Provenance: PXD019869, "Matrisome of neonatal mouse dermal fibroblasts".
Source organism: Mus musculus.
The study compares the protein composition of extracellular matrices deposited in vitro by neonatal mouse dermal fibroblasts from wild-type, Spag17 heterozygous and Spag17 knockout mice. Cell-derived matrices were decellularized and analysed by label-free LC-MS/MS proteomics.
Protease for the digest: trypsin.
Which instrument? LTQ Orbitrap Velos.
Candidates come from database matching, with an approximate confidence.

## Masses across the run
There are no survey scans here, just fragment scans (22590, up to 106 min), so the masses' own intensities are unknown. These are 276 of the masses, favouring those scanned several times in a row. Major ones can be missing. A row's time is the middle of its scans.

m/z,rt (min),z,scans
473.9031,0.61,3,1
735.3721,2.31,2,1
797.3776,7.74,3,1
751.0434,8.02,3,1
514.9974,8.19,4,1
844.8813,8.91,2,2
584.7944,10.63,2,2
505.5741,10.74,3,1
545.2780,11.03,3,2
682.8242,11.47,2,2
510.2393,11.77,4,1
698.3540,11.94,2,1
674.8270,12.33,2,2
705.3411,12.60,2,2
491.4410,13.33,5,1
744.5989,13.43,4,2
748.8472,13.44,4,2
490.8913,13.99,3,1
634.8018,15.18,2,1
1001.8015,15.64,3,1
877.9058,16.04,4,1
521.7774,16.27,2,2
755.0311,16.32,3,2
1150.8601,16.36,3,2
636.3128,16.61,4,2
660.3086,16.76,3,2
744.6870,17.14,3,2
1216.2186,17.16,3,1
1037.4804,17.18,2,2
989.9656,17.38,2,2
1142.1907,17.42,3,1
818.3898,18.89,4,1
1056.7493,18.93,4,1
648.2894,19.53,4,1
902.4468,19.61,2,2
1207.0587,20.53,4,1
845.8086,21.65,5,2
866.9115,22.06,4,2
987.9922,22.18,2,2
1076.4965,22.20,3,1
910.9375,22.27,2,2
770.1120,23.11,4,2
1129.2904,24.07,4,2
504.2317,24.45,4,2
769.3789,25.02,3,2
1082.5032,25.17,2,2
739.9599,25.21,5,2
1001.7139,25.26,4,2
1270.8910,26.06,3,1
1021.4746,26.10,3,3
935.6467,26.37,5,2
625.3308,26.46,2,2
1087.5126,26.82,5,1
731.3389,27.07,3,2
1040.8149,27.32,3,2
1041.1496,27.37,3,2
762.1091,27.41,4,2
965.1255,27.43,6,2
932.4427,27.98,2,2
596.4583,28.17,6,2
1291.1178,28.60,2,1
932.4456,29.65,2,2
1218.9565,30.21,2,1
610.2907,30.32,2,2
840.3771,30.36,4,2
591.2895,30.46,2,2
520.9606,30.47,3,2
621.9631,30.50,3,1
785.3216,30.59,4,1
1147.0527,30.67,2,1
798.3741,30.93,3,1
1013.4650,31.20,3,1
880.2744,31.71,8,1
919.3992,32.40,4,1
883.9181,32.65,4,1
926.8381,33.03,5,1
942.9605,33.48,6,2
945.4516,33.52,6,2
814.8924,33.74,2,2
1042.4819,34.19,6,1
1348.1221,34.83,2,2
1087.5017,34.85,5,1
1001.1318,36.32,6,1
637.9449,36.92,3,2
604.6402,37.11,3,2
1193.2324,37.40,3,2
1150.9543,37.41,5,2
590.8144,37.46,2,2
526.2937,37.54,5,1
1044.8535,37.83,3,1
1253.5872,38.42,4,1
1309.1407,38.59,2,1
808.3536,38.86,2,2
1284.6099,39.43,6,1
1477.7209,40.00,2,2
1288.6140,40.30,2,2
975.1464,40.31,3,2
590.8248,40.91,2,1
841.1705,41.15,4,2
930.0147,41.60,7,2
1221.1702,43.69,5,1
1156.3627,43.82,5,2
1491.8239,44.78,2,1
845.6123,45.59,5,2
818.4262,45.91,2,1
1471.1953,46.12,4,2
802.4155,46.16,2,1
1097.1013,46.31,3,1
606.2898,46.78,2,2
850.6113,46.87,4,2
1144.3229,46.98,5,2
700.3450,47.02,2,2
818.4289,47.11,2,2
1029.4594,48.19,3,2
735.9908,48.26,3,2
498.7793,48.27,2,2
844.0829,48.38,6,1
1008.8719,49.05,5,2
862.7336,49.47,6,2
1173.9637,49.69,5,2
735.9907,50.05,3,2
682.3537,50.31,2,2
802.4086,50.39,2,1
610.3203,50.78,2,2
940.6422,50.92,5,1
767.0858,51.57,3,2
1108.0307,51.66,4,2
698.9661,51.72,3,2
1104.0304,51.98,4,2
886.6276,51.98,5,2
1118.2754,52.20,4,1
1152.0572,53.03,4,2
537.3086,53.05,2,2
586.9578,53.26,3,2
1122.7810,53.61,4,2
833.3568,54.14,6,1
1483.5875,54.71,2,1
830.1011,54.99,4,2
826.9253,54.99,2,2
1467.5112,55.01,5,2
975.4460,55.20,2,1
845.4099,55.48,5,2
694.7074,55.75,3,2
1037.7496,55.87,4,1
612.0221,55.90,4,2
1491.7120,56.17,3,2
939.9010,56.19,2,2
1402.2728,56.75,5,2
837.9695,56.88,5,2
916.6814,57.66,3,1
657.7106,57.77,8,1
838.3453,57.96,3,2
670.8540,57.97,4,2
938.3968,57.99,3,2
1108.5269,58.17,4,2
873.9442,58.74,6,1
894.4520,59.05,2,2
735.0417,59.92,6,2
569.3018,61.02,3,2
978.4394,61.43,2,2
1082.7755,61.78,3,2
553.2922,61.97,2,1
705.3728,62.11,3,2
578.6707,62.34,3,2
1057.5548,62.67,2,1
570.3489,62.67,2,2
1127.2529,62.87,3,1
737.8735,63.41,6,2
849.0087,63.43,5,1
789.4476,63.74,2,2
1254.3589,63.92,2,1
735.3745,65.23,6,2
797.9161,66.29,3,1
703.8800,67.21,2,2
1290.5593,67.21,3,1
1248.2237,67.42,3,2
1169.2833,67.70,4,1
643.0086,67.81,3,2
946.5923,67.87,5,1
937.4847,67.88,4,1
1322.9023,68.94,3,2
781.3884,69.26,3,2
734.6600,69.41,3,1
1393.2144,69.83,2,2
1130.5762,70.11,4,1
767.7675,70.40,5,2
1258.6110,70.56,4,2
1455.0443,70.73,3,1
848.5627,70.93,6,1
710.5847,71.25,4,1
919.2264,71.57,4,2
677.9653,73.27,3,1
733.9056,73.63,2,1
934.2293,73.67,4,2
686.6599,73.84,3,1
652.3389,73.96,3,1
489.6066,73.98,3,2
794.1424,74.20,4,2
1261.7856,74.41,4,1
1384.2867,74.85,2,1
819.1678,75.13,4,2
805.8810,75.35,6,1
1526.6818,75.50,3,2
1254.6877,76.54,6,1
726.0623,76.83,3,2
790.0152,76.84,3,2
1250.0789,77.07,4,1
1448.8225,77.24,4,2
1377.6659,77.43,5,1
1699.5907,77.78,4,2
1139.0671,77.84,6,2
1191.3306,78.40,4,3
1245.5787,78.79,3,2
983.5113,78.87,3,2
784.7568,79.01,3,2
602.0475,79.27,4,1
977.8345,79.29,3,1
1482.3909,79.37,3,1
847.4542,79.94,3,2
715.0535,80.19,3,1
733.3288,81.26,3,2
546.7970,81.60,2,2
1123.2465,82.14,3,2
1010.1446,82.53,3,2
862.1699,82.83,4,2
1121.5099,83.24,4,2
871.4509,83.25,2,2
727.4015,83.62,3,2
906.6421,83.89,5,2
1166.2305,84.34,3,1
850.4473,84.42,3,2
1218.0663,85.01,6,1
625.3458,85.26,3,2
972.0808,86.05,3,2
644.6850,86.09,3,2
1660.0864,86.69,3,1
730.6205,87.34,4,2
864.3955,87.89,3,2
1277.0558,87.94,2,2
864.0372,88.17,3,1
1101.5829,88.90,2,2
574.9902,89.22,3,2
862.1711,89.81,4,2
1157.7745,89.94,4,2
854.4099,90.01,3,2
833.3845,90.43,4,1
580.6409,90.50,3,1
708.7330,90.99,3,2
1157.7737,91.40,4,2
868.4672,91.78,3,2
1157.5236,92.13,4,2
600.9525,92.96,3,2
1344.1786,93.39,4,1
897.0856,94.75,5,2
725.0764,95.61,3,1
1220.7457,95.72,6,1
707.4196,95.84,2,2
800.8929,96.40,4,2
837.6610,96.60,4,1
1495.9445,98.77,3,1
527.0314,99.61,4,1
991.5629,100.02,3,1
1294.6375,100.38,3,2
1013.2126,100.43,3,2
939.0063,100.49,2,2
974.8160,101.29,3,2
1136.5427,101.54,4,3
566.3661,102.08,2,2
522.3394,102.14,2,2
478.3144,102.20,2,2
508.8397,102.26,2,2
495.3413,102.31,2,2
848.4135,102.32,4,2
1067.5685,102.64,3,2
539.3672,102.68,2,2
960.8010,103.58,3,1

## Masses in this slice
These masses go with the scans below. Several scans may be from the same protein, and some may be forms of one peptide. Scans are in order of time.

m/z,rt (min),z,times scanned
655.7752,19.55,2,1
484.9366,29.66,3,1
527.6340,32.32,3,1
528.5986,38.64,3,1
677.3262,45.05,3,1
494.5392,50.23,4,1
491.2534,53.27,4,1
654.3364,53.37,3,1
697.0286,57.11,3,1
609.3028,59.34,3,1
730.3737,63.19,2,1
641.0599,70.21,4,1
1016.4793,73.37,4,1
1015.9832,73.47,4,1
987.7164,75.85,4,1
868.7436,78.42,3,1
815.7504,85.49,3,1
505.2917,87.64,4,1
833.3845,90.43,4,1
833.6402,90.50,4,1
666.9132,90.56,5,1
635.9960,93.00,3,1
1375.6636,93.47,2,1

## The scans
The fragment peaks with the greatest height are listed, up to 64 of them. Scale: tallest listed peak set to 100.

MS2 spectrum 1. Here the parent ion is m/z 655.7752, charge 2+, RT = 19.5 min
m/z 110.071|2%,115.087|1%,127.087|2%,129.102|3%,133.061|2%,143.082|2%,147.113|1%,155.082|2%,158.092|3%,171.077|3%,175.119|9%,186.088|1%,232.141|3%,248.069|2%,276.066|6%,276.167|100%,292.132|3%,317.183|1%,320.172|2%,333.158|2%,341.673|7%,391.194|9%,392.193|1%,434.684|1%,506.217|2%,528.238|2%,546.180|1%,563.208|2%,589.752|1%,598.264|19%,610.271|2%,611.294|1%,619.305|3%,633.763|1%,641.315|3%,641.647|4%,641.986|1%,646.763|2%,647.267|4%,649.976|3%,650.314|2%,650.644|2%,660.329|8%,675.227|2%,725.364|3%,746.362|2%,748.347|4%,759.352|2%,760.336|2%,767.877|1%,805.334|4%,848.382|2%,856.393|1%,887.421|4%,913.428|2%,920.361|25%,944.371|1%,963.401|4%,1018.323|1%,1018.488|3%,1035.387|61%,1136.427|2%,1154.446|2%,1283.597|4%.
Best hit: DC[+57.0215]MRELDDTR
Probability: 99%
What each peak is: 158.092 -> y1-NH3 | 175.119 -> y1 | 248.069 -> a2 | 276.066 -> b2 | 276.167 -> y2 | 391.194 -> y3 | 506.217 -> y4 | 546.180 -> b4-NH3 | 563.208 -> b4 | 589.752 -> y9-NH3^2 | 598.264 -> y9^2 | 619.305 -> y5 | 647.267 -> precursor-NH3^2 | 675.227 -> b5-NH3 | 748.347 -> y6 | 805.334 -> b6 | 887.421 -> y7-NH3 | 920.361 -> b7 | 1035.387 -> b8 | 1136.427 -> b9

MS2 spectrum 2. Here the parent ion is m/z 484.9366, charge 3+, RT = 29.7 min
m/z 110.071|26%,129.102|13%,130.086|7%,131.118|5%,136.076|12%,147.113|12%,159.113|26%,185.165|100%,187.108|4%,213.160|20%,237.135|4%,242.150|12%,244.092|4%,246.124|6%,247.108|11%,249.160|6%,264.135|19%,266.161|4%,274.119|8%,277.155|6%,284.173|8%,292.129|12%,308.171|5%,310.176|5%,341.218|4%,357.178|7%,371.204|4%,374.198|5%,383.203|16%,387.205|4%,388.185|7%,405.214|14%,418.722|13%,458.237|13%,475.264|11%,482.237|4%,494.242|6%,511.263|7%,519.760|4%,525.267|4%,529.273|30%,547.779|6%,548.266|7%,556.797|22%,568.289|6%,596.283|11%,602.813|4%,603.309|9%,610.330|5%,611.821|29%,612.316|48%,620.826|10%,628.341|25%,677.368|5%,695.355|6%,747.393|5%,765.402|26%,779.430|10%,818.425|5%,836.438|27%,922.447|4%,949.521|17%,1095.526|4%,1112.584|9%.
Best hit: VIQYLAHVASSHK
Probability: 99%
What each peak is: 110.071 -> H immonium | 129.102 -> y1-H2O | 130.086 -> y1-NH3 | 136.076 -> Y immonium | 147.113 -> y1 | 185.165 -> a2 | 213.160 -> b2 | 237.135 -> int. HV | 242.150 -> int. IQ | 249.160 -> int. YL-CO | 264.135 -> int. QY-CO | 266.161 -> y2-H2O | 277.155 -> int. YL | 284.173 -> y2 | 292.129 -> int. QY | 308.171 -> int. AHV | 341.218 -> b3 | 371.204 -> y3 | 374.198 -> y7-H2O^2 | 383.203 -> y7^2 | 405.214 -> int. IQY | 418.722 -> y8^2 | 458.237 -> y4 | 475.264 -> y9^2 | 511.263 -> y5-H2O | 529.273 -> y5 | 556.797 -> y10^2 | 610.330 -> y6-H2O | 611.821 -> y11-H2O^2 | 612.316 -> y11-NH3^2 | 620.826 -> y11^2 | 628.341 -> y6 | 677.368 -> y12^2 | 747.393 -> y7-H2O | 765.402 -> y7 | 818.425 -> y8-H2O | 836.438 -> y8 | 949.521 -> y9 | 1112.584 -> y10

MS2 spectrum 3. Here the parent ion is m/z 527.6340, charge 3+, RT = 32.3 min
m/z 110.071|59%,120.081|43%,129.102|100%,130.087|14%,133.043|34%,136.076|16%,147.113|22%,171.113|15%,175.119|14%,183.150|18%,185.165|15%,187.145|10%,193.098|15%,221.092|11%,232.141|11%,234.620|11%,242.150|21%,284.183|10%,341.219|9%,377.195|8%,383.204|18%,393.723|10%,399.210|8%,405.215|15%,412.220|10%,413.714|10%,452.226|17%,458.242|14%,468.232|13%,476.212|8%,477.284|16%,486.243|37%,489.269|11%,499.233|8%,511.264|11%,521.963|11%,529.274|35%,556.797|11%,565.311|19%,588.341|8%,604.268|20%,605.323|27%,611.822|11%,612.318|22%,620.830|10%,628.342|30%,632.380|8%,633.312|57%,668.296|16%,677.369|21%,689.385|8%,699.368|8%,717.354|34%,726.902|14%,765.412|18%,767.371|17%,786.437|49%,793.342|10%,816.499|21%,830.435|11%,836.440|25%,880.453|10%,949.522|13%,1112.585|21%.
Compared with scan 2, the neutral mass is about 128.09 Da heavier. The peaks in common include that scan's y6, y7^2, y8, y9, y10, y10^2, y11^2 and y12^2.
Best hit: KVIQYLAHVASSHK
Probability: 99%
What each peak is: 110.071 -> H immonium | 129.102 -> y1-H2O | 130.087 -> y1-NH3 | 136.076 -> Y immonium | 147.113 -> y1 | 341.219 -> int. VIQ | 383.204 -> y7^2 | 405.215 -> int. IQY | 477.284 -> b8^2 | 511.264 -> y5-H2O | 521.963 -> precursor-NH3^3 | 529.274 -> y5 | 556.797 -> y10^2 | 611.822 -> y11-H2O^2 | 612.318 -> y11-NH3^2 | 620.830 -> y11^2 | 628.342 -> y6 | 632.380 -> b5 | 677.369 -> y12^2 | 726.902 -> y13^2 | 816.499 -> b7 | 836.440 -> y8 | 949.522 -> y9 | 1112.585 -> y10

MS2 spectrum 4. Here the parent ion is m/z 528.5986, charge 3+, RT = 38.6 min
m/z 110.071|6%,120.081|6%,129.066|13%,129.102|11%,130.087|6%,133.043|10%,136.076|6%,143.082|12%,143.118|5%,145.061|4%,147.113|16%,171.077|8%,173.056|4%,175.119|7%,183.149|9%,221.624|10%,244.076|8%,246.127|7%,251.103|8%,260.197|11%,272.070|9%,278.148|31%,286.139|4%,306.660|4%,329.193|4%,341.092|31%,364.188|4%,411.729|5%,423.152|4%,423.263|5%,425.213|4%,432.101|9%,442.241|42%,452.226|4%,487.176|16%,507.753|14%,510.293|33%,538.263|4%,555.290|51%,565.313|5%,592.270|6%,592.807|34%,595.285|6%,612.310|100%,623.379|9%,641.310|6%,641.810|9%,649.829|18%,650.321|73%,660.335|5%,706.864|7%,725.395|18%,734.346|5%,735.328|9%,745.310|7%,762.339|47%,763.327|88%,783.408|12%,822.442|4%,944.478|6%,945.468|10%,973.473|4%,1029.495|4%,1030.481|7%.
Best hit: GDKGDSAVIEGP[+15.9949]P[+15.9949]GPR
Probability: 35%
What each peak is: 145.061 -> a2 | 171.077 -> b4-NH3^2 | 173.056 -> b2 | 175.119 -> y1 | 221.624 -> y4^2 | 278.148 -> y5^2 | 306.660 -> y6^2 | 329.193 -> y3 | 425.213 -> y4-NH3 | 442.241 -> y4 | 538.263 -> y5-NH3 | 555.290 -> y5 | 595.285 -> y6-NH3 | 612.310 -> y6 | 1029.495 -> b11

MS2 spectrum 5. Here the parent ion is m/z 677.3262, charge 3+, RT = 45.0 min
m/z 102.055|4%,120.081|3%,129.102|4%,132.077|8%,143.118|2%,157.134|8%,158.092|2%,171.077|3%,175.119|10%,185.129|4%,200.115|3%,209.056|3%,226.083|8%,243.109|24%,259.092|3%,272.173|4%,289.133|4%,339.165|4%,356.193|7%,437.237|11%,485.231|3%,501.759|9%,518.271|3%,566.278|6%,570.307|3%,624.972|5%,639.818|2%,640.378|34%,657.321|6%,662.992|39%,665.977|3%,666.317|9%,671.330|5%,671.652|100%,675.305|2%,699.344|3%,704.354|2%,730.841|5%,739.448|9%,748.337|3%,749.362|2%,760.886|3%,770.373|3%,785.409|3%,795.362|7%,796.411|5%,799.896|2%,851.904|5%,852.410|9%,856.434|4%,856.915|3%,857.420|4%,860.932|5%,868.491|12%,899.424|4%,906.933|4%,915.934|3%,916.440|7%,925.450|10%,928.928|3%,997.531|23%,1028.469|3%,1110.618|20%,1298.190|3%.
Best hit: [+43.0058]-RQLEEAEEEAQRANASR
Probability: 85%
What each peak is: 102.055 -> E immonium | 158.092 -> y1-NH3 | 175.119 -> y1 | 200.115 -> b1 | 259.092 -> int. EE | 437.237 -> y8^2 | 501.759 -> y9^2 | 518.271 -> y5 | 566.278 -> y10^2 | 657.321 -> y12-H2O^2 | 666.317 -> y12^2 | 671.330 -> precursor-H2O^3 | 671.652 -> precursor-NH3^3 | 699.344 -> b5 | 730.841 -> y13^2 | 748.337 -> b12-NH3^2 | 770.373 -> b6 | 785.409 -> y7-NH3 | 795.362 -> y14^2 | 851.904 -> y15^2 | 852.410 -> y15^2 13C | 856.434 -> y8-NH3 | 899.424 -> b7 | 906.933 -> y16-H2O^2 | 915.934 -> y16^2 | 916.440 -> y16^2 13C | 1028.469 -> b8

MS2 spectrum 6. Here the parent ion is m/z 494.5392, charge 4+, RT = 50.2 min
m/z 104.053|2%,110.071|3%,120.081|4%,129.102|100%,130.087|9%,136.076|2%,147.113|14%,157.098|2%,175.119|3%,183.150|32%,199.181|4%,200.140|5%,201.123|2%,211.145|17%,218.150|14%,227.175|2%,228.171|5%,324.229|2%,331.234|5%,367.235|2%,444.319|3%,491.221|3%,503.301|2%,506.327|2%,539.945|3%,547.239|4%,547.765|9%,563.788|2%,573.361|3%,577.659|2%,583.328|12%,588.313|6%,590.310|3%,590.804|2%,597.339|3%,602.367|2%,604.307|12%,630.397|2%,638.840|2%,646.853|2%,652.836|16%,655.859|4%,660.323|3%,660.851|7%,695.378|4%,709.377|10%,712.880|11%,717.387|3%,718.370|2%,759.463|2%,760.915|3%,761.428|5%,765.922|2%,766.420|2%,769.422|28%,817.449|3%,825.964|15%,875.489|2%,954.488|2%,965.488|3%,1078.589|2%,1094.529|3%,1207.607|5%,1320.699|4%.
Best hit: VKPLLNSIRHEDELLAK
Probability: 99%
What each peak is: 110.071 -> H immonium | 129.102 -> y1-H2O | 130.087 -> y1-NH3 | 147.113 -> y1 | 200.140 -> y2-H2O | 201.123 -> y2-NH3 | 211.145 -> b2-NH3 | 218.150 -> y2 | 228.171 -> b2 | 324.229 -> int. PLL | 331.234 -> y3 | 444.319 -> y4 | 573.361 -> y5 | 583.328 -> y15^3 | 646.853 -> y11-H2O^2 | 655.859 -> y11^2 | 712.880 -> y12^2 | 760.915 -> y13-NH3^2 | 766.420 -> b13^2 | 769.422 -> y13^2 | 817.449 -> y14-NH3^2 | 825.964 -> y14^2 | 954.488 -> y8

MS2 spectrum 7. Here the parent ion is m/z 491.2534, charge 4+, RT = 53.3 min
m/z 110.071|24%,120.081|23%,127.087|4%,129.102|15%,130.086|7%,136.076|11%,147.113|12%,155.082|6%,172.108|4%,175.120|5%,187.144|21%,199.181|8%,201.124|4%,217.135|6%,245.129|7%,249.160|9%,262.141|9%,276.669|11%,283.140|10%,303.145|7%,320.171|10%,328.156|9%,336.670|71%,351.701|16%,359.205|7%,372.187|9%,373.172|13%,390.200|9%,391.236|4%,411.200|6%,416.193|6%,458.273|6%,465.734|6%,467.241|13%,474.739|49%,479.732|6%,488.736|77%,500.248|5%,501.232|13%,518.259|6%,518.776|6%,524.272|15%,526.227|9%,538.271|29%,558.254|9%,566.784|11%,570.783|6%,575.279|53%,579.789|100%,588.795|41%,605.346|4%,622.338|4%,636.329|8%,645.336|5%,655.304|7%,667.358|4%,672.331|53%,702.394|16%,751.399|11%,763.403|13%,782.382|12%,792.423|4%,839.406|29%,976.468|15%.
Best hit: YRFLSN[+0.9840]GHVTIPGQQDK at M+1
Probability: 90%
What each peak is: 110.071 -> H immonium | 120.081 -> F immonium | 127.087 -> int. PG-CO | 129.102 -> y1-H2O | 130.086 -> y1-NH3 | 136.076 -> Y immonium | 147.113 -> y1 | 155.082 -> int. PG | 201.124 -> int. LS | 262.141 -> y2 | 283.140 -> int. PGQ | 303.145 -> b2-NH3 | 320.171 -> b2 | 328.156 -> y6-NH3^2 | 336.670 -> y6^2 | 372.187 -> y3-H2O | 373.172 -> y3-NH3 | 390.200 -> y3 | 411.200 -> b7-H2O^2 | 467.241 -> b3 | 479.732 -> b8-H2O^2 | 488.736 -> b8^2 | 500.248 -> y4-H2O | 501.232 -> y4-NH3 | 518.259 -> y4 | 526.227 -> int. PGQQD | 538.271 -> b9^2 | 558.254 -> y5-NH3 | 575.279 -> y5 | 579.789 -> b10-H2O^2 | 588.795 -> b10^2 | 636.329 -> b11-H2O^2 | 645.336 -> b11^2 | 655.304 -> y6-NH3 | 667.358 -> b5 | 672.331 -> y6 | 782.382 -> b6 | 839.406 -> b7 | 976.468 -> b8

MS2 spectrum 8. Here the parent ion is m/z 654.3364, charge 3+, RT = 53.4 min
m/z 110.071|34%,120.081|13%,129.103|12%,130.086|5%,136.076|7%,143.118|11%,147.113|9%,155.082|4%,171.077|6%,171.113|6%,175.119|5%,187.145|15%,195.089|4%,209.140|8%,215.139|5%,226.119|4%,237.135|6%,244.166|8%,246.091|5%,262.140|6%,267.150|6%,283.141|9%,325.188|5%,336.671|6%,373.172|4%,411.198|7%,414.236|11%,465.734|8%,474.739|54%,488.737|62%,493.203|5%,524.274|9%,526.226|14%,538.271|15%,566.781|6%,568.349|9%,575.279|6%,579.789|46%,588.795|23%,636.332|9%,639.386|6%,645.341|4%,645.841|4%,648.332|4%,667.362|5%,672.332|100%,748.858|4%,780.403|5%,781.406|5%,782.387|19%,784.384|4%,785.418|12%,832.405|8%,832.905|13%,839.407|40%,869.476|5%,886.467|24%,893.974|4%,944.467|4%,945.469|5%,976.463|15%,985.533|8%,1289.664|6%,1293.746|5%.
Best hit: YRFLSN[+0.9840]GHVTIPGQQDK
Probability: 98%
What each peak is: 110.071 -> H immonium | 120.081 -> F immonium | 129.103 -> y1-H2O | 130.086 -> y1-NH3 | 136.076 -> Y immonium | 147.113 -> y1 | 155.082 -> int. PG | 187.145 -> int. TI-CO | 195.089 -> int. GH | 209.140 -> int. HV-CO | 215.139 -> int. TI | 237.135 -> int. HV | 262.140 -> y2 | 283.141 -> int. PGQ | 336.671 -> y6^2 | 373.172 -> y3-NH3 | 411.198 -> b7-H2O^2 | 488.737 -> b8^2 | 526.226 -> int. PGQQD | 538.271 -> b9^2 | 575.279 -> y5 | 579.789 -> b10-H2O^2 | 588.795 -> b10^2 | 636.332 -> b11-H2O^2 | 645.341 -> b11^2 | 645.841 -> b11^2 13C | 648.332 -> precursor-H2O^3 | 667.362 -> b5 | 672.332 -> y6 | 782.387 -> b6 | 785.418 -> y7 | 839.407 -> b7 | 886.467 -> y8 | 976.463 -> b8 | 985.533 -> y9 | 1289.664 -> b11

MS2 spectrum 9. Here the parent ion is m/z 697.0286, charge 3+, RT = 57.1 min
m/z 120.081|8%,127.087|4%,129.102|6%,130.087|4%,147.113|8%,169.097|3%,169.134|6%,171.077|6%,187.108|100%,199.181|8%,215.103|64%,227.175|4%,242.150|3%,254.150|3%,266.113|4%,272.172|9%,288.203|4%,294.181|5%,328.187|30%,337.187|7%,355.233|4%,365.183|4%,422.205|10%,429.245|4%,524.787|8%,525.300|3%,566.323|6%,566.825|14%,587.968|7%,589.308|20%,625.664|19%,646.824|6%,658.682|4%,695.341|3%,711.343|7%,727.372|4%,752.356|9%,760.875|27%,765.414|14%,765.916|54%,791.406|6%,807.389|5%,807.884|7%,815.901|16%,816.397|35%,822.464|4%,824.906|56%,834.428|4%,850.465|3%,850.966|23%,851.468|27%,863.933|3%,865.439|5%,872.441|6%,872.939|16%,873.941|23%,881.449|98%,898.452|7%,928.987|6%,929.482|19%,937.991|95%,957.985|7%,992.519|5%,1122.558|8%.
Best hit: DVLLQVEDERRNAEQFK
Probability: 99%
What each peak is: 120.081 -> F immonium | 129.102 -> y1-H2O | 130.087 -> y1-NH3 | 147.113 -> y1 | 187.108 -> a2 | 199.181 -> int. LL-CO | 215.103 -> b2 | 227.175 -> int. LL | 242.150 -> int. LQ | 294.181 -> y2 | 328.187 -> b3 | 355.233 -> int. LLQ | 524.787 -> y8^2 | 587.968 -> y14^3 | 589.308 -> y9^2 | 625.664 -> y15^3 | 646.824 -> y10^2 | 658.682 -> y16^3 | 711.343 -> y11^2 | 760.875 -> y12^2 | 815.901 -> y13-H2O^2 | 816.397 -> y13-NH3^2 | 824.906 -> y13^2 | 834.428 -> b14^2 | 872.441 -> y14-H2O^2 | 872.939 -> y14-NH3^2 | 881.449 -> y14^2 | 898.452 -> b15^2 | 928.987 -> y15-H2O^2 | 929.482 -> y15-NH3^2 | 937.991 -> y15^2

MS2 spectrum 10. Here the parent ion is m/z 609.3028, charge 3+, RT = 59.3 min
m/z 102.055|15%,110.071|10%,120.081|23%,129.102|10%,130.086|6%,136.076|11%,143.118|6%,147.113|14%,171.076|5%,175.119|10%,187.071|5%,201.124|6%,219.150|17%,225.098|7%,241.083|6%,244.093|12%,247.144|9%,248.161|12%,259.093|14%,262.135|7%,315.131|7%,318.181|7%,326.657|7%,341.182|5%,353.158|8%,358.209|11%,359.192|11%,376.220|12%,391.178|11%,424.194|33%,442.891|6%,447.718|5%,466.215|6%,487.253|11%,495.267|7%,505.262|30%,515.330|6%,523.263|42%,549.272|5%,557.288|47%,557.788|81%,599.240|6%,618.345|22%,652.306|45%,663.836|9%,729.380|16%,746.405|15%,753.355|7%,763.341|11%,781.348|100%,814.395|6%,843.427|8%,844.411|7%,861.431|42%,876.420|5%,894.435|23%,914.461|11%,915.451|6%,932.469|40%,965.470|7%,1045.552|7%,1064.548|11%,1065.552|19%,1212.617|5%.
Best hit: HSQAVEELADQLEQTK
Probability: 99%
What each peak is: 102.055 -> E immonium | 110.071 -> H immonium | 129.102 -> y1-H2O | 130.086 -> y1-NH3 | 147.113 -> y1 | 187.071 -> int. AD | 225.098 -> b2 | 241.083 -> int. EE-H2O | 244.093 -> int. DQ | 248.161 -> y2 | 259.093 -> int. EE | 262.135 -> b5^2 | 315.131 -> int. ADQ | 326.657 -> b6^2 | 353.158 -> b3 | 358.209 -> y3-H2O | 359.192 -> y3-NH3 | 376.220 -> y3 | 391.178 -> b7^2 | 424.194 -> b4 | 447.718 -> b8^2 | 487.253 -> y4-H2O | 495.267 -> a5 | 505.262 -> y4 | 523.263 -> b5 | 618.345 -> y5 | 652.306 -> b6 | 729.380 -> y6-NH3 | 746.405 -> y6 | 753.355 -> a7 | 763.341 -> b7-H2O | 781.348 -> b7 | 843.427 -> y7-H2O | 844.411 -> y7-NH3 | 861.431 -> y7 | 876.420 -> b8-H2O | 894.435 -> b8 | 914.461 -> y8-H2O | 915.451 -> y8-NH3 | 932.469 -> y8 | 965.470 -> b9 | 1045.552 -> y9

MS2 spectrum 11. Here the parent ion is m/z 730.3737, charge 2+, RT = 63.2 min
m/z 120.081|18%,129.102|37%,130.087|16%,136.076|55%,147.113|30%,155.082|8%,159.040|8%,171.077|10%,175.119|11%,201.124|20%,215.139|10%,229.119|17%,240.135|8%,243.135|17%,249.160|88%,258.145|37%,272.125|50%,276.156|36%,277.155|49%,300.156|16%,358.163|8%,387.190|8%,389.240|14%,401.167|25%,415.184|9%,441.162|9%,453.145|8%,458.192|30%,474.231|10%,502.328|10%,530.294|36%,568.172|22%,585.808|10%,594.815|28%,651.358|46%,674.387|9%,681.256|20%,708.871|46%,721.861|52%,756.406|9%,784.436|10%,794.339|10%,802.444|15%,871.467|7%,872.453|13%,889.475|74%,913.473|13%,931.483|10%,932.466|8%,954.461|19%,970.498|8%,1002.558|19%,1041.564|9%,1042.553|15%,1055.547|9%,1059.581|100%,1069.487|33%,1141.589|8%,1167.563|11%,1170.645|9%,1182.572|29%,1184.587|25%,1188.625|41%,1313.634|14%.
Best hit: [+43.0058]-DLEGLSQRLEEK
Probability: 90%
What each peak is: 129.102 -> y1-H2O | 130.087 -> y1-NH3 | 147.113 -> y1 | 159.040 -> b1 | 201.124 -> int. LS | 215.139 -> int. LE-CO | 243.135 -> int. LE | 258.145 -> y2-H2O | 272.125 -> b2 | 276.156 -> y2 | 300.156 -> int. LEG | 387.190 -> y3-H2O | 401.167 -> b3 | 458.192 -> b4 | 530.294 -> y9^2 | 585.808 -> y10-H2O^2 | 594.815 -> y10^2 | 651.358 -> y11^2 | 674.387 -> y5 | 721.861 -> precursor-NH3^2 | 784.436 -> y6-H2O | 802.444 -> y6 | 871.467 -> y7-H2O | 872.453 -> y7-NH3 | 889.475 -> y7 | 1002.558 -> y8 | 1041.564 -> y9-H2O | 1042.553 -> y9-NH3 | 1055.547 -> b9 | 1059.581 -> y9 | 1167.563 -> b10-NH3 | 1184.587 -> b10 | 1188.625 -> y10 | 1313.634 -> b11

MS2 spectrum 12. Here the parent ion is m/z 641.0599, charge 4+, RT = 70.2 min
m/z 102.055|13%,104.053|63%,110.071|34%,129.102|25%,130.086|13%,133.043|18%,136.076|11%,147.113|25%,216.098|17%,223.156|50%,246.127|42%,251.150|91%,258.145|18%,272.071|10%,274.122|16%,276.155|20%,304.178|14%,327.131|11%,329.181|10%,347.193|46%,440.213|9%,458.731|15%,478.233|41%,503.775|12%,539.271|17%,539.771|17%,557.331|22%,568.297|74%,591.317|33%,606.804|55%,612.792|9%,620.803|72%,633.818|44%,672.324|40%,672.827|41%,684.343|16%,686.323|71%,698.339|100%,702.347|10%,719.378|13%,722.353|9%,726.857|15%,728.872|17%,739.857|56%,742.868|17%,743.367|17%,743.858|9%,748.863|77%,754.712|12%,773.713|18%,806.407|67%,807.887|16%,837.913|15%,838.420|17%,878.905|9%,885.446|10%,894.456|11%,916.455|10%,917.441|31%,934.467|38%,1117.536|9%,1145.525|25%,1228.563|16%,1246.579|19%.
Best hit: HLAAENRLTEMETMQSQLMAEK
Probability: 99%
What each peak is: 102.055 -> E immonium | 104.053 -> M immonium | 110.071 -> H immonium | 129.102 -> y1-H2O | 130.086 -> y1-NH3 | 147.113 -> y1 | 216.098 -> int. QS | 223.156 -> a2 | 251.150 -> b2 | 258.145 -> y2-H2O | 276.155 -> y2 | 304.178 -> b3-H2O | 329.181 -> y3-H2O | 347.193 -> y3 | 458.731 -> y8-H2O^2 | 478.233 -> y4 | 503.775 -> b9^2 | 568.297 -> b10^2 | 591.317 -> y5 | 633.818 -> b11^2 | 698.339 -> b12^2 | 702.347 -> y6-NH3 | 719.378 -> y6 | 739.857 -> b13-H2O^2 | 748.863 -> b13^2 | 806.407 -> y7 | 916.455 -> y8-H2O | 917.441 -> y8-NH3 | 934.467 -> y8

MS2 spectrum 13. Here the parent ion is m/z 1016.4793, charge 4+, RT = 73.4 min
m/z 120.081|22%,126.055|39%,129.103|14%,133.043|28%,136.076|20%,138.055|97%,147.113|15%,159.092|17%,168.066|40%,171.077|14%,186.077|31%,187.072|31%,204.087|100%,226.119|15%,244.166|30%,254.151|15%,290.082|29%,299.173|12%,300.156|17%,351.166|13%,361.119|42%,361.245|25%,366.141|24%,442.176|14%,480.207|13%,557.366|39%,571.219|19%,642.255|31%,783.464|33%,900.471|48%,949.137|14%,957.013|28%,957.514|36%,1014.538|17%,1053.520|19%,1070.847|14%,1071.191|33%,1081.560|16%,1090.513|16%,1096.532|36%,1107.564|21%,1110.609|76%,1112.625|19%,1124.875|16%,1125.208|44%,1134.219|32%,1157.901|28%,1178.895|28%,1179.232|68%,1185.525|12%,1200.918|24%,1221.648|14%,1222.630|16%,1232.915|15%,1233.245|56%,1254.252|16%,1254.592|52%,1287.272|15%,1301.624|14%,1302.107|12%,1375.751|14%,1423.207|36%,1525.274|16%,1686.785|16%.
Best hit: EGIC[+57.0215]EALEDSGGRQDSAAWDLPQQAHQPTEPEPVTIK at M+3
Probability: 75%
Other candidates: EGIC[+57.0215]EALEDSGGRQ[+0.9840]DSAAWDLPQQAHQPTEPEPVTIK at M+2 15%
A deamidated peptide is hard to tell from a heavier isotope of the unmodified one.
What each peak is for the first candidate: 129.103 -> y1-H2O | 133.043 -> C(cam) immonium | 147.113 -> y1 | 159.092 -> W immonium | 187.072 -> b2 | 300.156 -> b3 | 361.119 -> int. C[+57.0215]EA | 361.245 -> y3 | 442.176 -> b4-H2O | 557.366 -> y5 | 571.219 -> b5-H2O | 642.255 -> b6-H2O | 783.464 -> y7 | 900.471 -> y16^2 | 957.013 -> y17^2 | 957.514 -> y17^2 13C | 1014.538 -> y18^2 | 1053.520 -> y29^3 | 1096.532 -> y30^3 | 1107.564 -> y19^2 | 1110.609 -> y10 | 1134.219 -> y31^3 | 1157.901 -> y32^3 | 1200.918 -> y33^3 | 1221.648 -> y11-NH3 | 1254.252 -> y34^3 | 1254.592 -> y34^3 13C

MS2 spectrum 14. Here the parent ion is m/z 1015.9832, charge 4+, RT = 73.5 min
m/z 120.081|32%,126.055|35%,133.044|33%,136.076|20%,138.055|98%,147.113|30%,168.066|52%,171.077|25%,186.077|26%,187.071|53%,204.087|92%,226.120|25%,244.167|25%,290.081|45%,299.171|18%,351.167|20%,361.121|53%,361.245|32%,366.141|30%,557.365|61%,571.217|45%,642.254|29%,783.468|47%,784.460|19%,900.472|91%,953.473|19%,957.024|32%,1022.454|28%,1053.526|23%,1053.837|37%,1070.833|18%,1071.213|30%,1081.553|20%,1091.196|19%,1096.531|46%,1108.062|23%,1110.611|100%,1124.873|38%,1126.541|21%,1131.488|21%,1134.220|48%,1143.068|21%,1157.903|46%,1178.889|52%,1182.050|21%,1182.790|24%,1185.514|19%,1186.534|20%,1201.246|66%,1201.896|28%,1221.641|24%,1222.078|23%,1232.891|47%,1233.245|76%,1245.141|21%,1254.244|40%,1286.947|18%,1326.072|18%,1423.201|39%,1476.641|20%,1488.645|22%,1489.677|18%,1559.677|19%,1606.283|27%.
Best hit: EGIC[+57.0215]EALEDSGGRQDSAAWDLPQQAHQPTEPEPVTIK at M+1
Probability: 85%
What each peak is: 133.044 -> C(cam) immonium | 147.113 -> y1 | 187.071 -> b2 | 361.121 -> int. C[+57.0215]EA | 361.245 -> y3 | 557.365 -> y5 | 571.217 -> b5-H2O | 642.254 -> b6-H2O | 783.468 -> y7 | 900.472 -> y16^2 | 957.024 -> y17^2 | 1053.526 -> y29^3 | 1096.531 -> y30^3 | 1110.611 -> y10 | 1134.220 -> y31^3 | 1143.068 -> y20^2 | 1157.903 -> y32^3 | 1221.641 -> y11-NH3 | 1254.244 -> y34^3

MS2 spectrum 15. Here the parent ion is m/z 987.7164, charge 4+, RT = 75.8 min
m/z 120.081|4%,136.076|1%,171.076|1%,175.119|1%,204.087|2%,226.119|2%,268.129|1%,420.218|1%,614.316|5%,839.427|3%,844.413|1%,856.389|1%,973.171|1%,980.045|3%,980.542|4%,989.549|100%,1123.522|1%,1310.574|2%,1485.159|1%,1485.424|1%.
Best hit: not identified

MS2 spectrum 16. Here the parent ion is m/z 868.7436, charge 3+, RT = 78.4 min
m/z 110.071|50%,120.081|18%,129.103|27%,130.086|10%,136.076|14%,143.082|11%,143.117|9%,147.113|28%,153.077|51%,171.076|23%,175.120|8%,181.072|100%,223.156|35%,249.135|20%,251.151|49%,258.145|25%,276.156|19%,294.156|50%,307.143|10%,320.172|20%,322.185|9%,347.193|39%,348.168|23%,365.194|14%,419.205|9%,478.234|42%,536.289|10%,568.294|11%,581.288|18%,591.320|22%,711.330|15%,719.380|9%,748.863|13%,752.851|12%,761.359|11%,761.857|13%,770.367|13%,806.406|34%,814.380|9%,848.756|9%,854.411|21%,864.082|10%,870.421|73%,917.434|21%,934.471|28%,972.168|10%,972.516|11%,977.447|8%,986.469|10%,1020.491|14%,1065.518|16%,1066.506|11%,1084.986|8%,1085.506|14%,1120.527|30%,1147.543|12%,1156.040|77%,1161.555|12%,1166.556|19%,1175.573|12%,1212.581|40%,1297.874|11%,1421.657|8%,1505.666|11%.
Compared with scan 12, this peptide measures about 43.00 Da heavier. Recurring here: that scan's y1, y2, y3, y4, y5, y6, y7 and y8. Shifted by that mass, divided by the ion's charge: scan 12's b2 to 294.156, b13^2 to 770.367.
Best hit: [+43.0058]-HLAAENRLTEMETMQSQLMAEK
Probability: 80%
What each peak is: 110.071 -> H immonium | 129.103 -> y1-H2O | 130.086 -> y1-NH3 | 143.082 -> int. AA | 147.113 -> y1 | 153.077 -> a1 | 181.072 -> b1 | 258.145 -> y2-H2O | 276.156 -> y2 | 294.156 -> b2 | 347.193 -> y3 | 365.194 -> b3 | 478.234 -> y4 | 581.288 -> b10-NH3^2 | 591.320 -> y5 | 711.330 -> b12-NH3^2 | 719.380 -> y6 | 761.359 -> b13-H2O^2 | 761.857 -> b13-NH3^2 | 770.367 -> b13^2 | 806.406 -> y7 | 917.434 -> y8-NH3 | 934.471 -> y8 | 1020.491 -> y17^2 | 1065.518 -> y9 | 1120.527 -> y19^2 | 1147.543 -> y20-NH3^2 | 1156.040 -> y20^2 | 1161.555 -> b10-NH3 | 1166.556 -> y10 | 1212.581 -> y21^2 | 1421.657 -> b12-NH3

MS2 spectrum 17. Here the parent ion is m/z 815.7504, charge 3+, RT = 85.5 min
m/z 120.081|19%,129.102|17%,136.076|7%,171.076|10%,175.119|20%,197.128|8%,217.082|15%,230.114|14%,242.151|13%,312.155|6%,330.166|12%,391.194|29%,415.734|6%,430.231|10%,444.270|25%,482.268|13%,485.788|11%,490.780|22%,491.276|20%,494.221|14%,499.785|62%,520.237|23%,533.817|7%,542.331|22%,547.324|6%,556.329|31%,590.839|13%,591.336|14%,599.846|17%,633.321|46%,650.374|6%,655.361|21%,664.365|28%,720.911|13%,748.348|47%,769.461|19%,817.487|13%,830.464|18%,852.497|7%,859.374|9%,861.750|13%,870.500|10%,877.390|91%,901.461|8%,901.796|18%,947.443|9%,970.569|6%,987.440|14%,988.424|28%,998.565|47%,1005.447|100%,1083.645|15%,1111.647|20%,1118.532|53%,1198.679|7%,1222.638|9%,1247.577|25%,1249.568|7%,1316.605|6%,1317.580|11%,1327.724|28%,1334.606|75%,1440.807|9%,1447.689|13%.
Best hit: KIRELETQISELQEDLESER
Probability: 99%
What each peak is: 175.119 -> y1 | 217.082 -> int. SE | 230.114 -> int. TQ | 242.151 -> int. QI | 312.155 -> int. ISE-H2O | 330.166 -> int. ISE | 391.194 -> y3 | 430.231 -> int. TQIS | 490.780 -> b8-H2O^2 | 491.276 -> b8-NH3^2 | 494.221 -> y8-H2O^2 | 499.785 -> b8^2 | 520.237 -> y4 | 547.324 -> b9-H2O^2 | 556.329 -> b9^2 | 590.839 -> b10-H2O^2 | 591.336 -> b10-NH3^2 | 599.846 -> b10^2 | 633.321 -> y5 | 655.361 -> b11-H2O^2 | 664.365 -> b11^2 | 720.911 -> b12^2 | 748.348 -> y6 | 769.461 -> b6 | 852.497 -> b7-H2O | 859.374 -> y7-H2O | 870.500 -> b7 | 877.390 -> y7 | 970.569 -> a8 | 987.440 -> y8-H2O | 988.424 -> y8-NH3 | 998.565 -> b8 | 1005.447 -> y8 | 1083.645 -> a9 | 1111.647 -> b9 | 1118.532 -> y9 | 1198.679 -> b10 | 1247.577 -> y10 | 1316.605 -> y11-H2O | 1317.580 -> y11-NH3 | 1327.724 -> b11 | 1334.606 -> y11 | 1440.807 -> b12 | 1447.689 -> y12

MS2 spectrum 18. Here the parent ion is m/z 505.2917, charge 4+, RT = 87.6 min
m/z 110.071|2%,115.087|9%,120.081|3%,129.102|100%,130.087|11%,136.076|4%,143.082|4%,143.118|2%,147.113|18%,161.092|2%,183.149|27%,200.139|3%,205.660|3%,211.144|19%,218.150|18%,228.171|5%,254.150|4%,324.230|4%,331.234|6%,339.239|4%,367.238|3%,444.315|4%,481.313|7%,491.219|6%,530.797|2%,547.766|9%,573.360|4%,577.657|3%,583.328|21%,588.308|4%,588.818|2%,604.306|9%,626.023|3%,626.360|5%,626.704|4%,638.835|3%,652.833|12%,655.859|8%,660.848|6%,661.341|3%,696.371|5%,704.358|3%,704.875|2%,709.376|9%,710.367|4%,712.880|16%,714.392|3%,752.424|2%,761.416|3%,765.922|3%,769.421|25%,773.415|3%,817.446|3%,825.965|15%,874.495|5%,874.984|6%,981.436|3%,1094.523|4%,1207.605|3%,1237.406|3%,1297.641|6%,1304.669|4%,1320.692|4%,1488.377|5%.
Compared with scan 6, this peptide measures about 43.01 Da heavier. Shared peaks include that scan's y3, y4, y5, y11^2, y12^2, y13^2, y14^2 and y15^3.
Best hit: [+43.0058]-VKPLLNSIRHEDELLAK
Probability: 85%
What each peak is: 110.071 -> H immonium | 115.087 -> a1 | 129.102 -> y1-H2O | 130.087 -> y1-NH3 | 143.082 -> b1 | 147.113 -> y1 | 200.139 -> y2-H2O | 218.150 -> y2 | 254.150 -> b2-NH3 | 324.230 -> int. PLL | 331.234 -> y3 | 339.239 -> int. KPL | 444.315 -> y4 | 481.313 -> b4 | 573.360 -> y5 | 583.328 -> y15^3 | 626.023 -> y16^3 | 626.360 -> y16^3 13C | 655.859 -> y11^2 | 704.358 -> y12-NH3^2 | 712.880 -> y12^2 | 714.392 -> b12-H2O^2 | 769.421 -> y13^2 | 825.965 -> y14^2 | 874.495 -> y15^2

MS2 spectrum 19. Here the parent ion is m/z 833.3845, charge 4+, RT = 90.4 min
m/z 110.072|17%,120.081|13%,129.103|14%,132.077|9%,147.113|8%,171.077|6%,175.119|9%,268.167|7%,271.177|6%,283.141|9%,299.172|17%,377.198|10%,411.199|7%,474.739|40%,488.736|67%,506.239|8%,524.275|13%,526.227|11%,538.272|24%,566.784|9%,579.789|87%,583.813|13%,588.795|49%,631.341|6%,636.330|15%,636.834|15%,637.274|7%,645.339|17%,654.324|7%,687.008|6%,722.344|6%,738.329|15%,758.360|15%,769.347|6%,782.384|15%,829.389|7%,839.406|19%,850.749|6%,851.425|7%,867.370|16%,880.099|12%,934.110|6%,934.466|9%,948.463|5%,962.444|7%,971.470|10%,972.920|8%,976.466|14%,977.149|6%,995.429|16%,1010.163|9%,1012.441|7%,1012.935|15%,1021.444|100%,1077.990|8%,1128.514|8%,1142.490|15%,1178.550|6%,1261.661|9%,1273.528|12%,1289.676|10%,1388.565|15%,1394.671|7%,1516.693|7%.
Relative to scan 8, this peptide measures about 1369.52 Da heavier. Shared peaks include that scan's b6, b7, b8, b8^2, b9^2, b10^2, b11 and b11^2. Shifted by that mass, divided by the ion's charge: scan 8's y6^2 to 1021.444 (y17^2 here).
Best hit: YRFLSN[+0.9840]GHVTIPGQQDKDMFQETMEAMR
Probability: 95%
What each peak is: 110.072 -> H immonium | 120.081 -> F immonium | 175.119 -> y1 | 268.167 -> int. IPG | 283.141 -> int. PGQ | 377.198 -> y3 | 411.199 -> b7-H2O^2 | 488.736 -> b8^2 | 506.239 -> y4 | 526.227 -> int. PGQQD | 538.272 -> b9^2 | 579.789 -> b10-H2O^2 | 588.795 -> b10^2 | 636.330 -> b11-H2O^2 | 636.834 -> b11-H2O^2 13C | 637.274 -> y5 | 645.339 -> b11^2 | 654.324 -> int. PGQQDK | 738.329 -> y6 | 782.384 -> b6 | 839.406 -> b7 | 867.370 -> y7 | 972.920 -> y16^2 | 976.466 -> b8 | 995.429 -> y8 | 1012.441 -> y17-H2O^2 | 1012.935 -> y17-NH3^2 | 1021.444 -> y17^2 | 1077.990 -> y18^2 | 1128.514 -> y19^2 | 1142.490 -> y9 | 1273.528 -> y10 | 1289.676 -> b11 | 1388.565 -> y11

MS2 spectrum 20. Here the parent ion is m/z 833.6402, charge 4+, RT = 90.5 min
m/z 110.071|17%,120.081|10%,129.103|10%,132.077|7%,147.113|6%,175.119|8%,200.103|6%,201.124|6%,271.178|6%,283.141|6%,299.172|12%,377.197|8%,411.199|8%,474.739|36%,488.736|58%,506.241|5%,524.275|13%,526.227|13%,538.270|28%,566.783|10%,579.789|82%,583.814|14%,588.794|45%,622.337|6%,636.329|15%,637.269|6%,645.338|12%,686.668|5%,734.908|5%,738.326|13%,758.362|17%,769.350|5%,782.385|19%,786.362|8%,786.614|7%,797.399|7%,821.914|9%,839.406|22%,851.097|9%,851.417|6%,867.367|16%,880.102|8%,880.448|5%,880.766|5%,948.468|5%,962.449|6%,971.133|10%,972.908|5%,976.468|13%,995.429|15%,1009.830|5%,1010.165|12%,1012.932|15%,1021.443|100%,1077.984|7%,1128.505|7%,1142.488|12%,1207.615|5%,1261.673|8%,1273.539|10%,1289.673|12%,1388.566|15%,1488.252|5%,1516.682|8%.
Best hit: YRFLSN[+0.9840]GHVTIPGQQDKDMFQETMEAMR at M+1
Probability: 90%
What each peak is: 110.071 -> H immonium | 120.081 -> F immonium | 175.119 -> y1 | 201.124 -> int. LS | 283.141 -> int. PGQ | 377.197 -> y3 | 411.199 -> b7-H2O^2 | 488.736 -> b8^2 | 506.241 -> y4 | 526.227 -> int. PGQQD | 538.270 -> b9^2 | 579.789 -> b10-H2O^2 | 588.794 -> b10^2 | 636.329 -> b11-H2O^2 | 645.338 -> b11^2 | 686.668 -> b18^3 | 738.326 -> y6 | 782.385 -> b6 | 839.406 -> b7 | 867.367 -> y7 | 948.468 -> a8 | 972.908 -> y16^2 | 976.468 -> b8 | 995.429 -> y8 | 1012.932 -> y17-NH3^2 | 1021.443 -> y17^2 | 1077.984 -> y18^2 | 1128.505 -> y19^2 | 1142.488 -> y9 | 1261.673 -> a11 | 1273.539 -> y10 | 1289.673 -> b11 | 1388.566 -> y11

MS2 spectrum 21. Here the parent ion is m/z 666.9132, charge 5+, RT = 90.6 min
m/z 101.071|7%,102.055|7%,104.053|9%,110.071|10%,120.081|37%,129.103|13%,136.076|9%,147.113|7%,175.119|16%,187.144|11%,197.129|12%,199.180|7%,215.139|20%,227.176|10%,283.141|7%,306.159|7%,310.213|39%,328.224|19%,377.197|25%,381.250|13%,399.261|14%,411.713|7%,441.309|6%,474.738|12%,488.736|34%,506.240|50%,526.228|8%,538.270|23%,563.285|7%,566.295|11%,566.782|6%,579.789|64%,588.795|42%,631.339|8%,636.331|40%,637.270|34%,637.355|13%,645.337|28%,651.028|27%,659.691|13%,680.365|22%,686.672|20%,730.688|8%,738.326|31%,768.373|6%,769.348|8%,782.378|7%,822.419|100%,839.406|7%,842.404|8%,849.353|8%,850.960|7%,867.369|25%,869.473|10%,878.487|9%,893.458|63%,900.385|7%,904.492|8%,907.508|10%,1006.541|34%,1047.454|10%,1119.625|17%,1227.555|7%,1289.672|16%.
The same neutral mass as scan 19, at another charge and at about the same time. Recurring here: that scan's b10^2, b11, b11^2, y1, y3, y4, y6 and y7.
Best hit: YRFLSN[+0.9840]GHVTIPGQQDKDMFQETMEAMR
Probability: 95%
What each peak is: 101.071 -> Q immonium | 102.055 -> E immonium | 104.053 -> M immonium | 110.071 -> H immonium | 120.081 -> F immonium | 136.076 -> Y immonium | 175.119 -> y1 | 187.144 -> int. TI-CO | 197.129 -> int. TI-H2O | 215.139 -> int. TI | 283.141 -> int. PGQ | 306.159 -> y2 | 377.197 -> y3 | 488.736 -> b8^2 | 506.240 -> y4 | 526.228 -> int. PGQQD | 538.270 -> b9^2 | 579.789 -> b10-H2O^2 | 588.795 -> b10^2 | 636.331 -> b11-H2O^2 | 645.337 -> b11^2 | 686.672 -> b18^3 | 738.326 -> y6 | 782.378 -> b6 | 839.406 -> b7 | 849.353 -> y7-H2O | 867.369 -> y7 | 1289.672 -> b11

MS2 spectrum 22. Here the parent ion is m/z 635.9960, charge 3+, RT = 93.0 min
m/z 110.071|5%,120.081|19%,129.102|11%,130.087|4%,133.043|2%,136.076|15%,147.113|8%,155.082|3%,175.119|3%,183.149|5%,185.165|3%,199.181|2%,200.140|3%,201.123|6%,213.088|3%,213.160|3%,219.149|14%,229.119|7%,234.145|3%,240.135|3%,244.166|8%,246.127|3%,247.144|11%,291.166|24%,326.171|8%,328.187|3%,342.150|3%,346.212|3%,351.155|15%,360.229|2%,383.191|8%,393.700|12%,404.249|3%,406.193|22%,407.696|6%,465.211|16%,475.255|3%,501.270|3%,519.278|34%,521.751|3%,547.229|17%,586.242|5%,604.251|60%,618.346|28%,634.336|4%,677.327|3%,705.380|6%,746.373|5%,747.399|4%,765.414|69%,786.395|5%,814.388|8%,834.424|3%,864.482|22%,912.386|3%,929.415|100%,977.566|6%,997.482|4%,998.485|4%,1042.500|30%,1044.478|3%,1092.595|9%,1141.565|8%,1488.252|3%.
Best hit: RC[+57.0215]TEGPIDLVFVIDGSK
Probability: 99%
What each peak is: 120.081 -> F immonium | 129.102 -> y1-H2O | 130.087 -> y1-NH3 | 133.043 -> C(cam) immonium | 147.113 -> y1 | 155.082 -> int. GP | 185.165 -> int. LV-CO | 201.123 -> int. ID-CO | 213.160 -> int. LV | 219.149 -> int. VF-CO | 229.119 -> int. ID | 234.145 -> y2 | 247.144 -> int. VF | 291.166 -> y3 | 326.171 -> int. PID | 328.187 -> int. DLV | 342.150 -> b6-H2O^2 | 346.212 -> int. VFV | 351.155 -> b6^2 | 360.229 -> int. LVF | 383.191 -> int. GPID | 406.193 -> y4 | 407.696 -> b7^2 | 465.211 -> b8^2 | 475.255 -> int. DLVF | 501.270 -> y5-H2O | 519.278 -> y5 | 521.751 -> b9^2 | 547.229 -> b4 | 586.242 -> b5-H2O | 604.251 -> b5 | 618.346 -> y6 | 747.399 -> y7-H2O | 765.414 -> y7 | 786.395 -> a7 | 814.388 -> b7 | 864.482 -> y8 | 912.386 -> b8-NH3 | 929.415 -> b8 | 977.566 -> y9 | 1042.500 -> b9 | 1092.595 -> y10 | 1141.565 -> b10

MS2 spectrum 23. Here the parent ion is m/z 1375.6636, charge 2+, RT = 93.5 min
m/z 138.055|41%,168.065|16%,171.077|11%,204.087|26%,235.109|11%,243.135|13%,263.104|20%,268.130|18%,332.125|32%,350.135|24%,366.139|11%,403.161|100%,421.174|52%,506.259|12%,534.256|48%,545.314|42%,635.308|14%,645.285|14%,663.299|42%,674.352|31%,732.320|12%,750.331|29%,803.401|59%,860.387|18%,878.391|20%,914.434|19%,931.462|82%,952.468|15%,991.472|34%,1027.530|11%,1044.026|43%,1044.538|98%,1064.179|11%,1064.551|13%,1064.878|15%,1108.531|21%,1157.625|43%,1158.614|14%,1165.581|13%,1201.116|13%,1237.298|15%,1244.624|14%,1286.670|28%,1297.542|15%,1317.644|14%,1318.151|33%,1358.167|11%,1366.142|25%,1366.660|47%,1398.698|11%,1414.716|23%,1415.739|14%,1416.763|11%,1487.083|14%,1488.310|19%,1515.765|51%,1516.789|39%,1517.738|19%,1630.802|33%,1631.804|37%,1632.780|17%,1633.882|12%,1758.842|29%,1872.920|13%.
Best hit: DFSALESQLQDTQELLQEENRQK at M+1
Probability: 55%
Other candidates: DFSALESQLQ[+0.9840]DTQELLQEENRQK 35%
A deamidated peptide is hard to tell from a heavier isotope of the unmodified one.
What each peak is for the first candidate: 235.109 -> a2 | 243.135 -> int. LE | 263.104 -> b2 | 332.125 -> b3-H2O | 350.135 -> b3 | 403.161 -> b4-H2O | 421.174 -> b4 | 506.259 -> a5 | 534.256 -> b5 | 545.314 -> y4 | 635.308 -> a6 | 645.285 -> b6-H2O | 663.299 -> b6 | 674.352 -> y5 | 732.320 -> b7-H2O | 750.331 -> b7 | 803.401 -> y6 | 860.387 -> b8-H2O | 878.391 -> b8 | 914.434 -> y7-NH3 | 931.462 -> y7 | 991.472 -> b9 | 1027.530 -> y8-NH3 | 1044.026 -> y17^2 | 1044.538 -> y8 | 1108.531 -> y18^2 | 1157.625 -> y9 | 1286.670 -> y10 | 1317.644 -> y22^2 | 1318.151 -> y22^2 13C | 1366.142 -> precursor-H2O^2 | 1366.660 -> precursor-NH3^2 | 1414.716 -> y11 | 1515.765 -> y12 | 1630.802 -> y13 | 1631.804 -> y13 13C | 1758.842 -> y14

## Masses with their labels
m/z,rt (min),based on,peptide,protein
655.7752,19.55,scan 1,DC[+57.0215]MRELDDTR,Myh9
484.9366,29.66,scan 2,VIQYLAHVASSHK,Myh9 (or a close relative)
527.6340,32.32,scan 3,KVIQYLAHVASSHK,Myh9 (or a close relative)
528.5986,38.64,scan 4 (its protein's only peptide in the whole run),GDKGDSAVIEGP[+15.9949]P[+15.9949]GPR (only a guess),"Col7a1, if the peptide is right (rests on one peptide)"
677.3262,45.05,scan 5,[+43.0058]-RQLEEAEEEAQRANASR,Myh9
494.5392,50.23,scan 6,VKPLLNSIRHEDELLAK,Myh9
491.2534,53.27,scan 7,YRFLSN[+0.9840]GHVTIPGQQDK at M+1,Myh9
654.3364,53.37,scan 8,YRFLSN[+0.9840]GHVTIPGQQDK,Myh9
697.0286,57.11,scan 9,DVLLQVEDERRNAEQFK,Myh9
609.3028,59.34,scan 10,HSQAVEELADQLEQTK,Myh9
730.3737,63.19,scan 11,[+43.0058]-DLEGLSQRLEEK,Myh9
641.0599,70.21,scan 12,HLAAENRLTEMETMQSQLMAEK,Myh9
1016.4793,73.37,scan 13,EGIC[+57.0215]EALEDSGGRQDSAAWDLPQQAHQPTEPEPVTIK at M+3 (uncertain),Matn2
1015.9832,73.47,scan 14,EGIC[+57.0215]EALEDSGGRQDSAAWDLPQQAHQPTEPEPVTIK at M+1,Matn2
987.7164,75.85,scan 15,unlabelled,-
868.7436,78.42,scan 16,[+43.0058]-HLAAENRLTEMETMQSQLMAEK (uncertain),"Myh9, if the peptide is right"
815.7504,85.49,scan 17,KIRELETQISELQEDLESER,Myh9
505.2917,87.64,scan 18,[+43.0058]-VKPLLNSIRHEDELLAK,Myh9
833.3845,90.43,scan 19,YRFLSN[+0.9840]GHVTIPGQQDKDMFQETMEAMR,Myh9
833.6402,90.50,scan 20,YRFLSN[+0.9840]GHVTIPGQQDKDMFQETMEAMR at M+1,Myh9
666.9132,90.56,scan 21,YRFLSN[+0.9840]GHVTIPGQQDKDMFQETMEAMR,Myh9
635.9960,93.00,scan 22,RC[+57.0215]TEGPIDLVFVIDGSK,Matn2
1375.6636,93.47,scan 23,DFSALESQLQDTQELLQEENRQK at M+1 (uncertain),Myh9

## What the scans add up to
- Scans 1, 2, 3, 5, 6, 7, 8, 9, 10, 11, 12, 17, 18, 19, 20, 21 and 23: 13 peptides of Myosin-9 (Myh9, Q8VDD5). These scans cover residues 186-199, 300-327, 834-850, 861-882, 1105-1124, 1194-1209, 1302-1324, 1393-1404, 1649-1658, 1846-1862 and 1877-1893 of its 1960 residues. 2 of the peptides could also come from a close relative. Scan 16 may belong here too.
- Scans 13, 14 and 22: 2 peptides of Matrilin-2 (Matn2, O08746). These scans cover residues 648-664 and 832-868 of its 956 residues.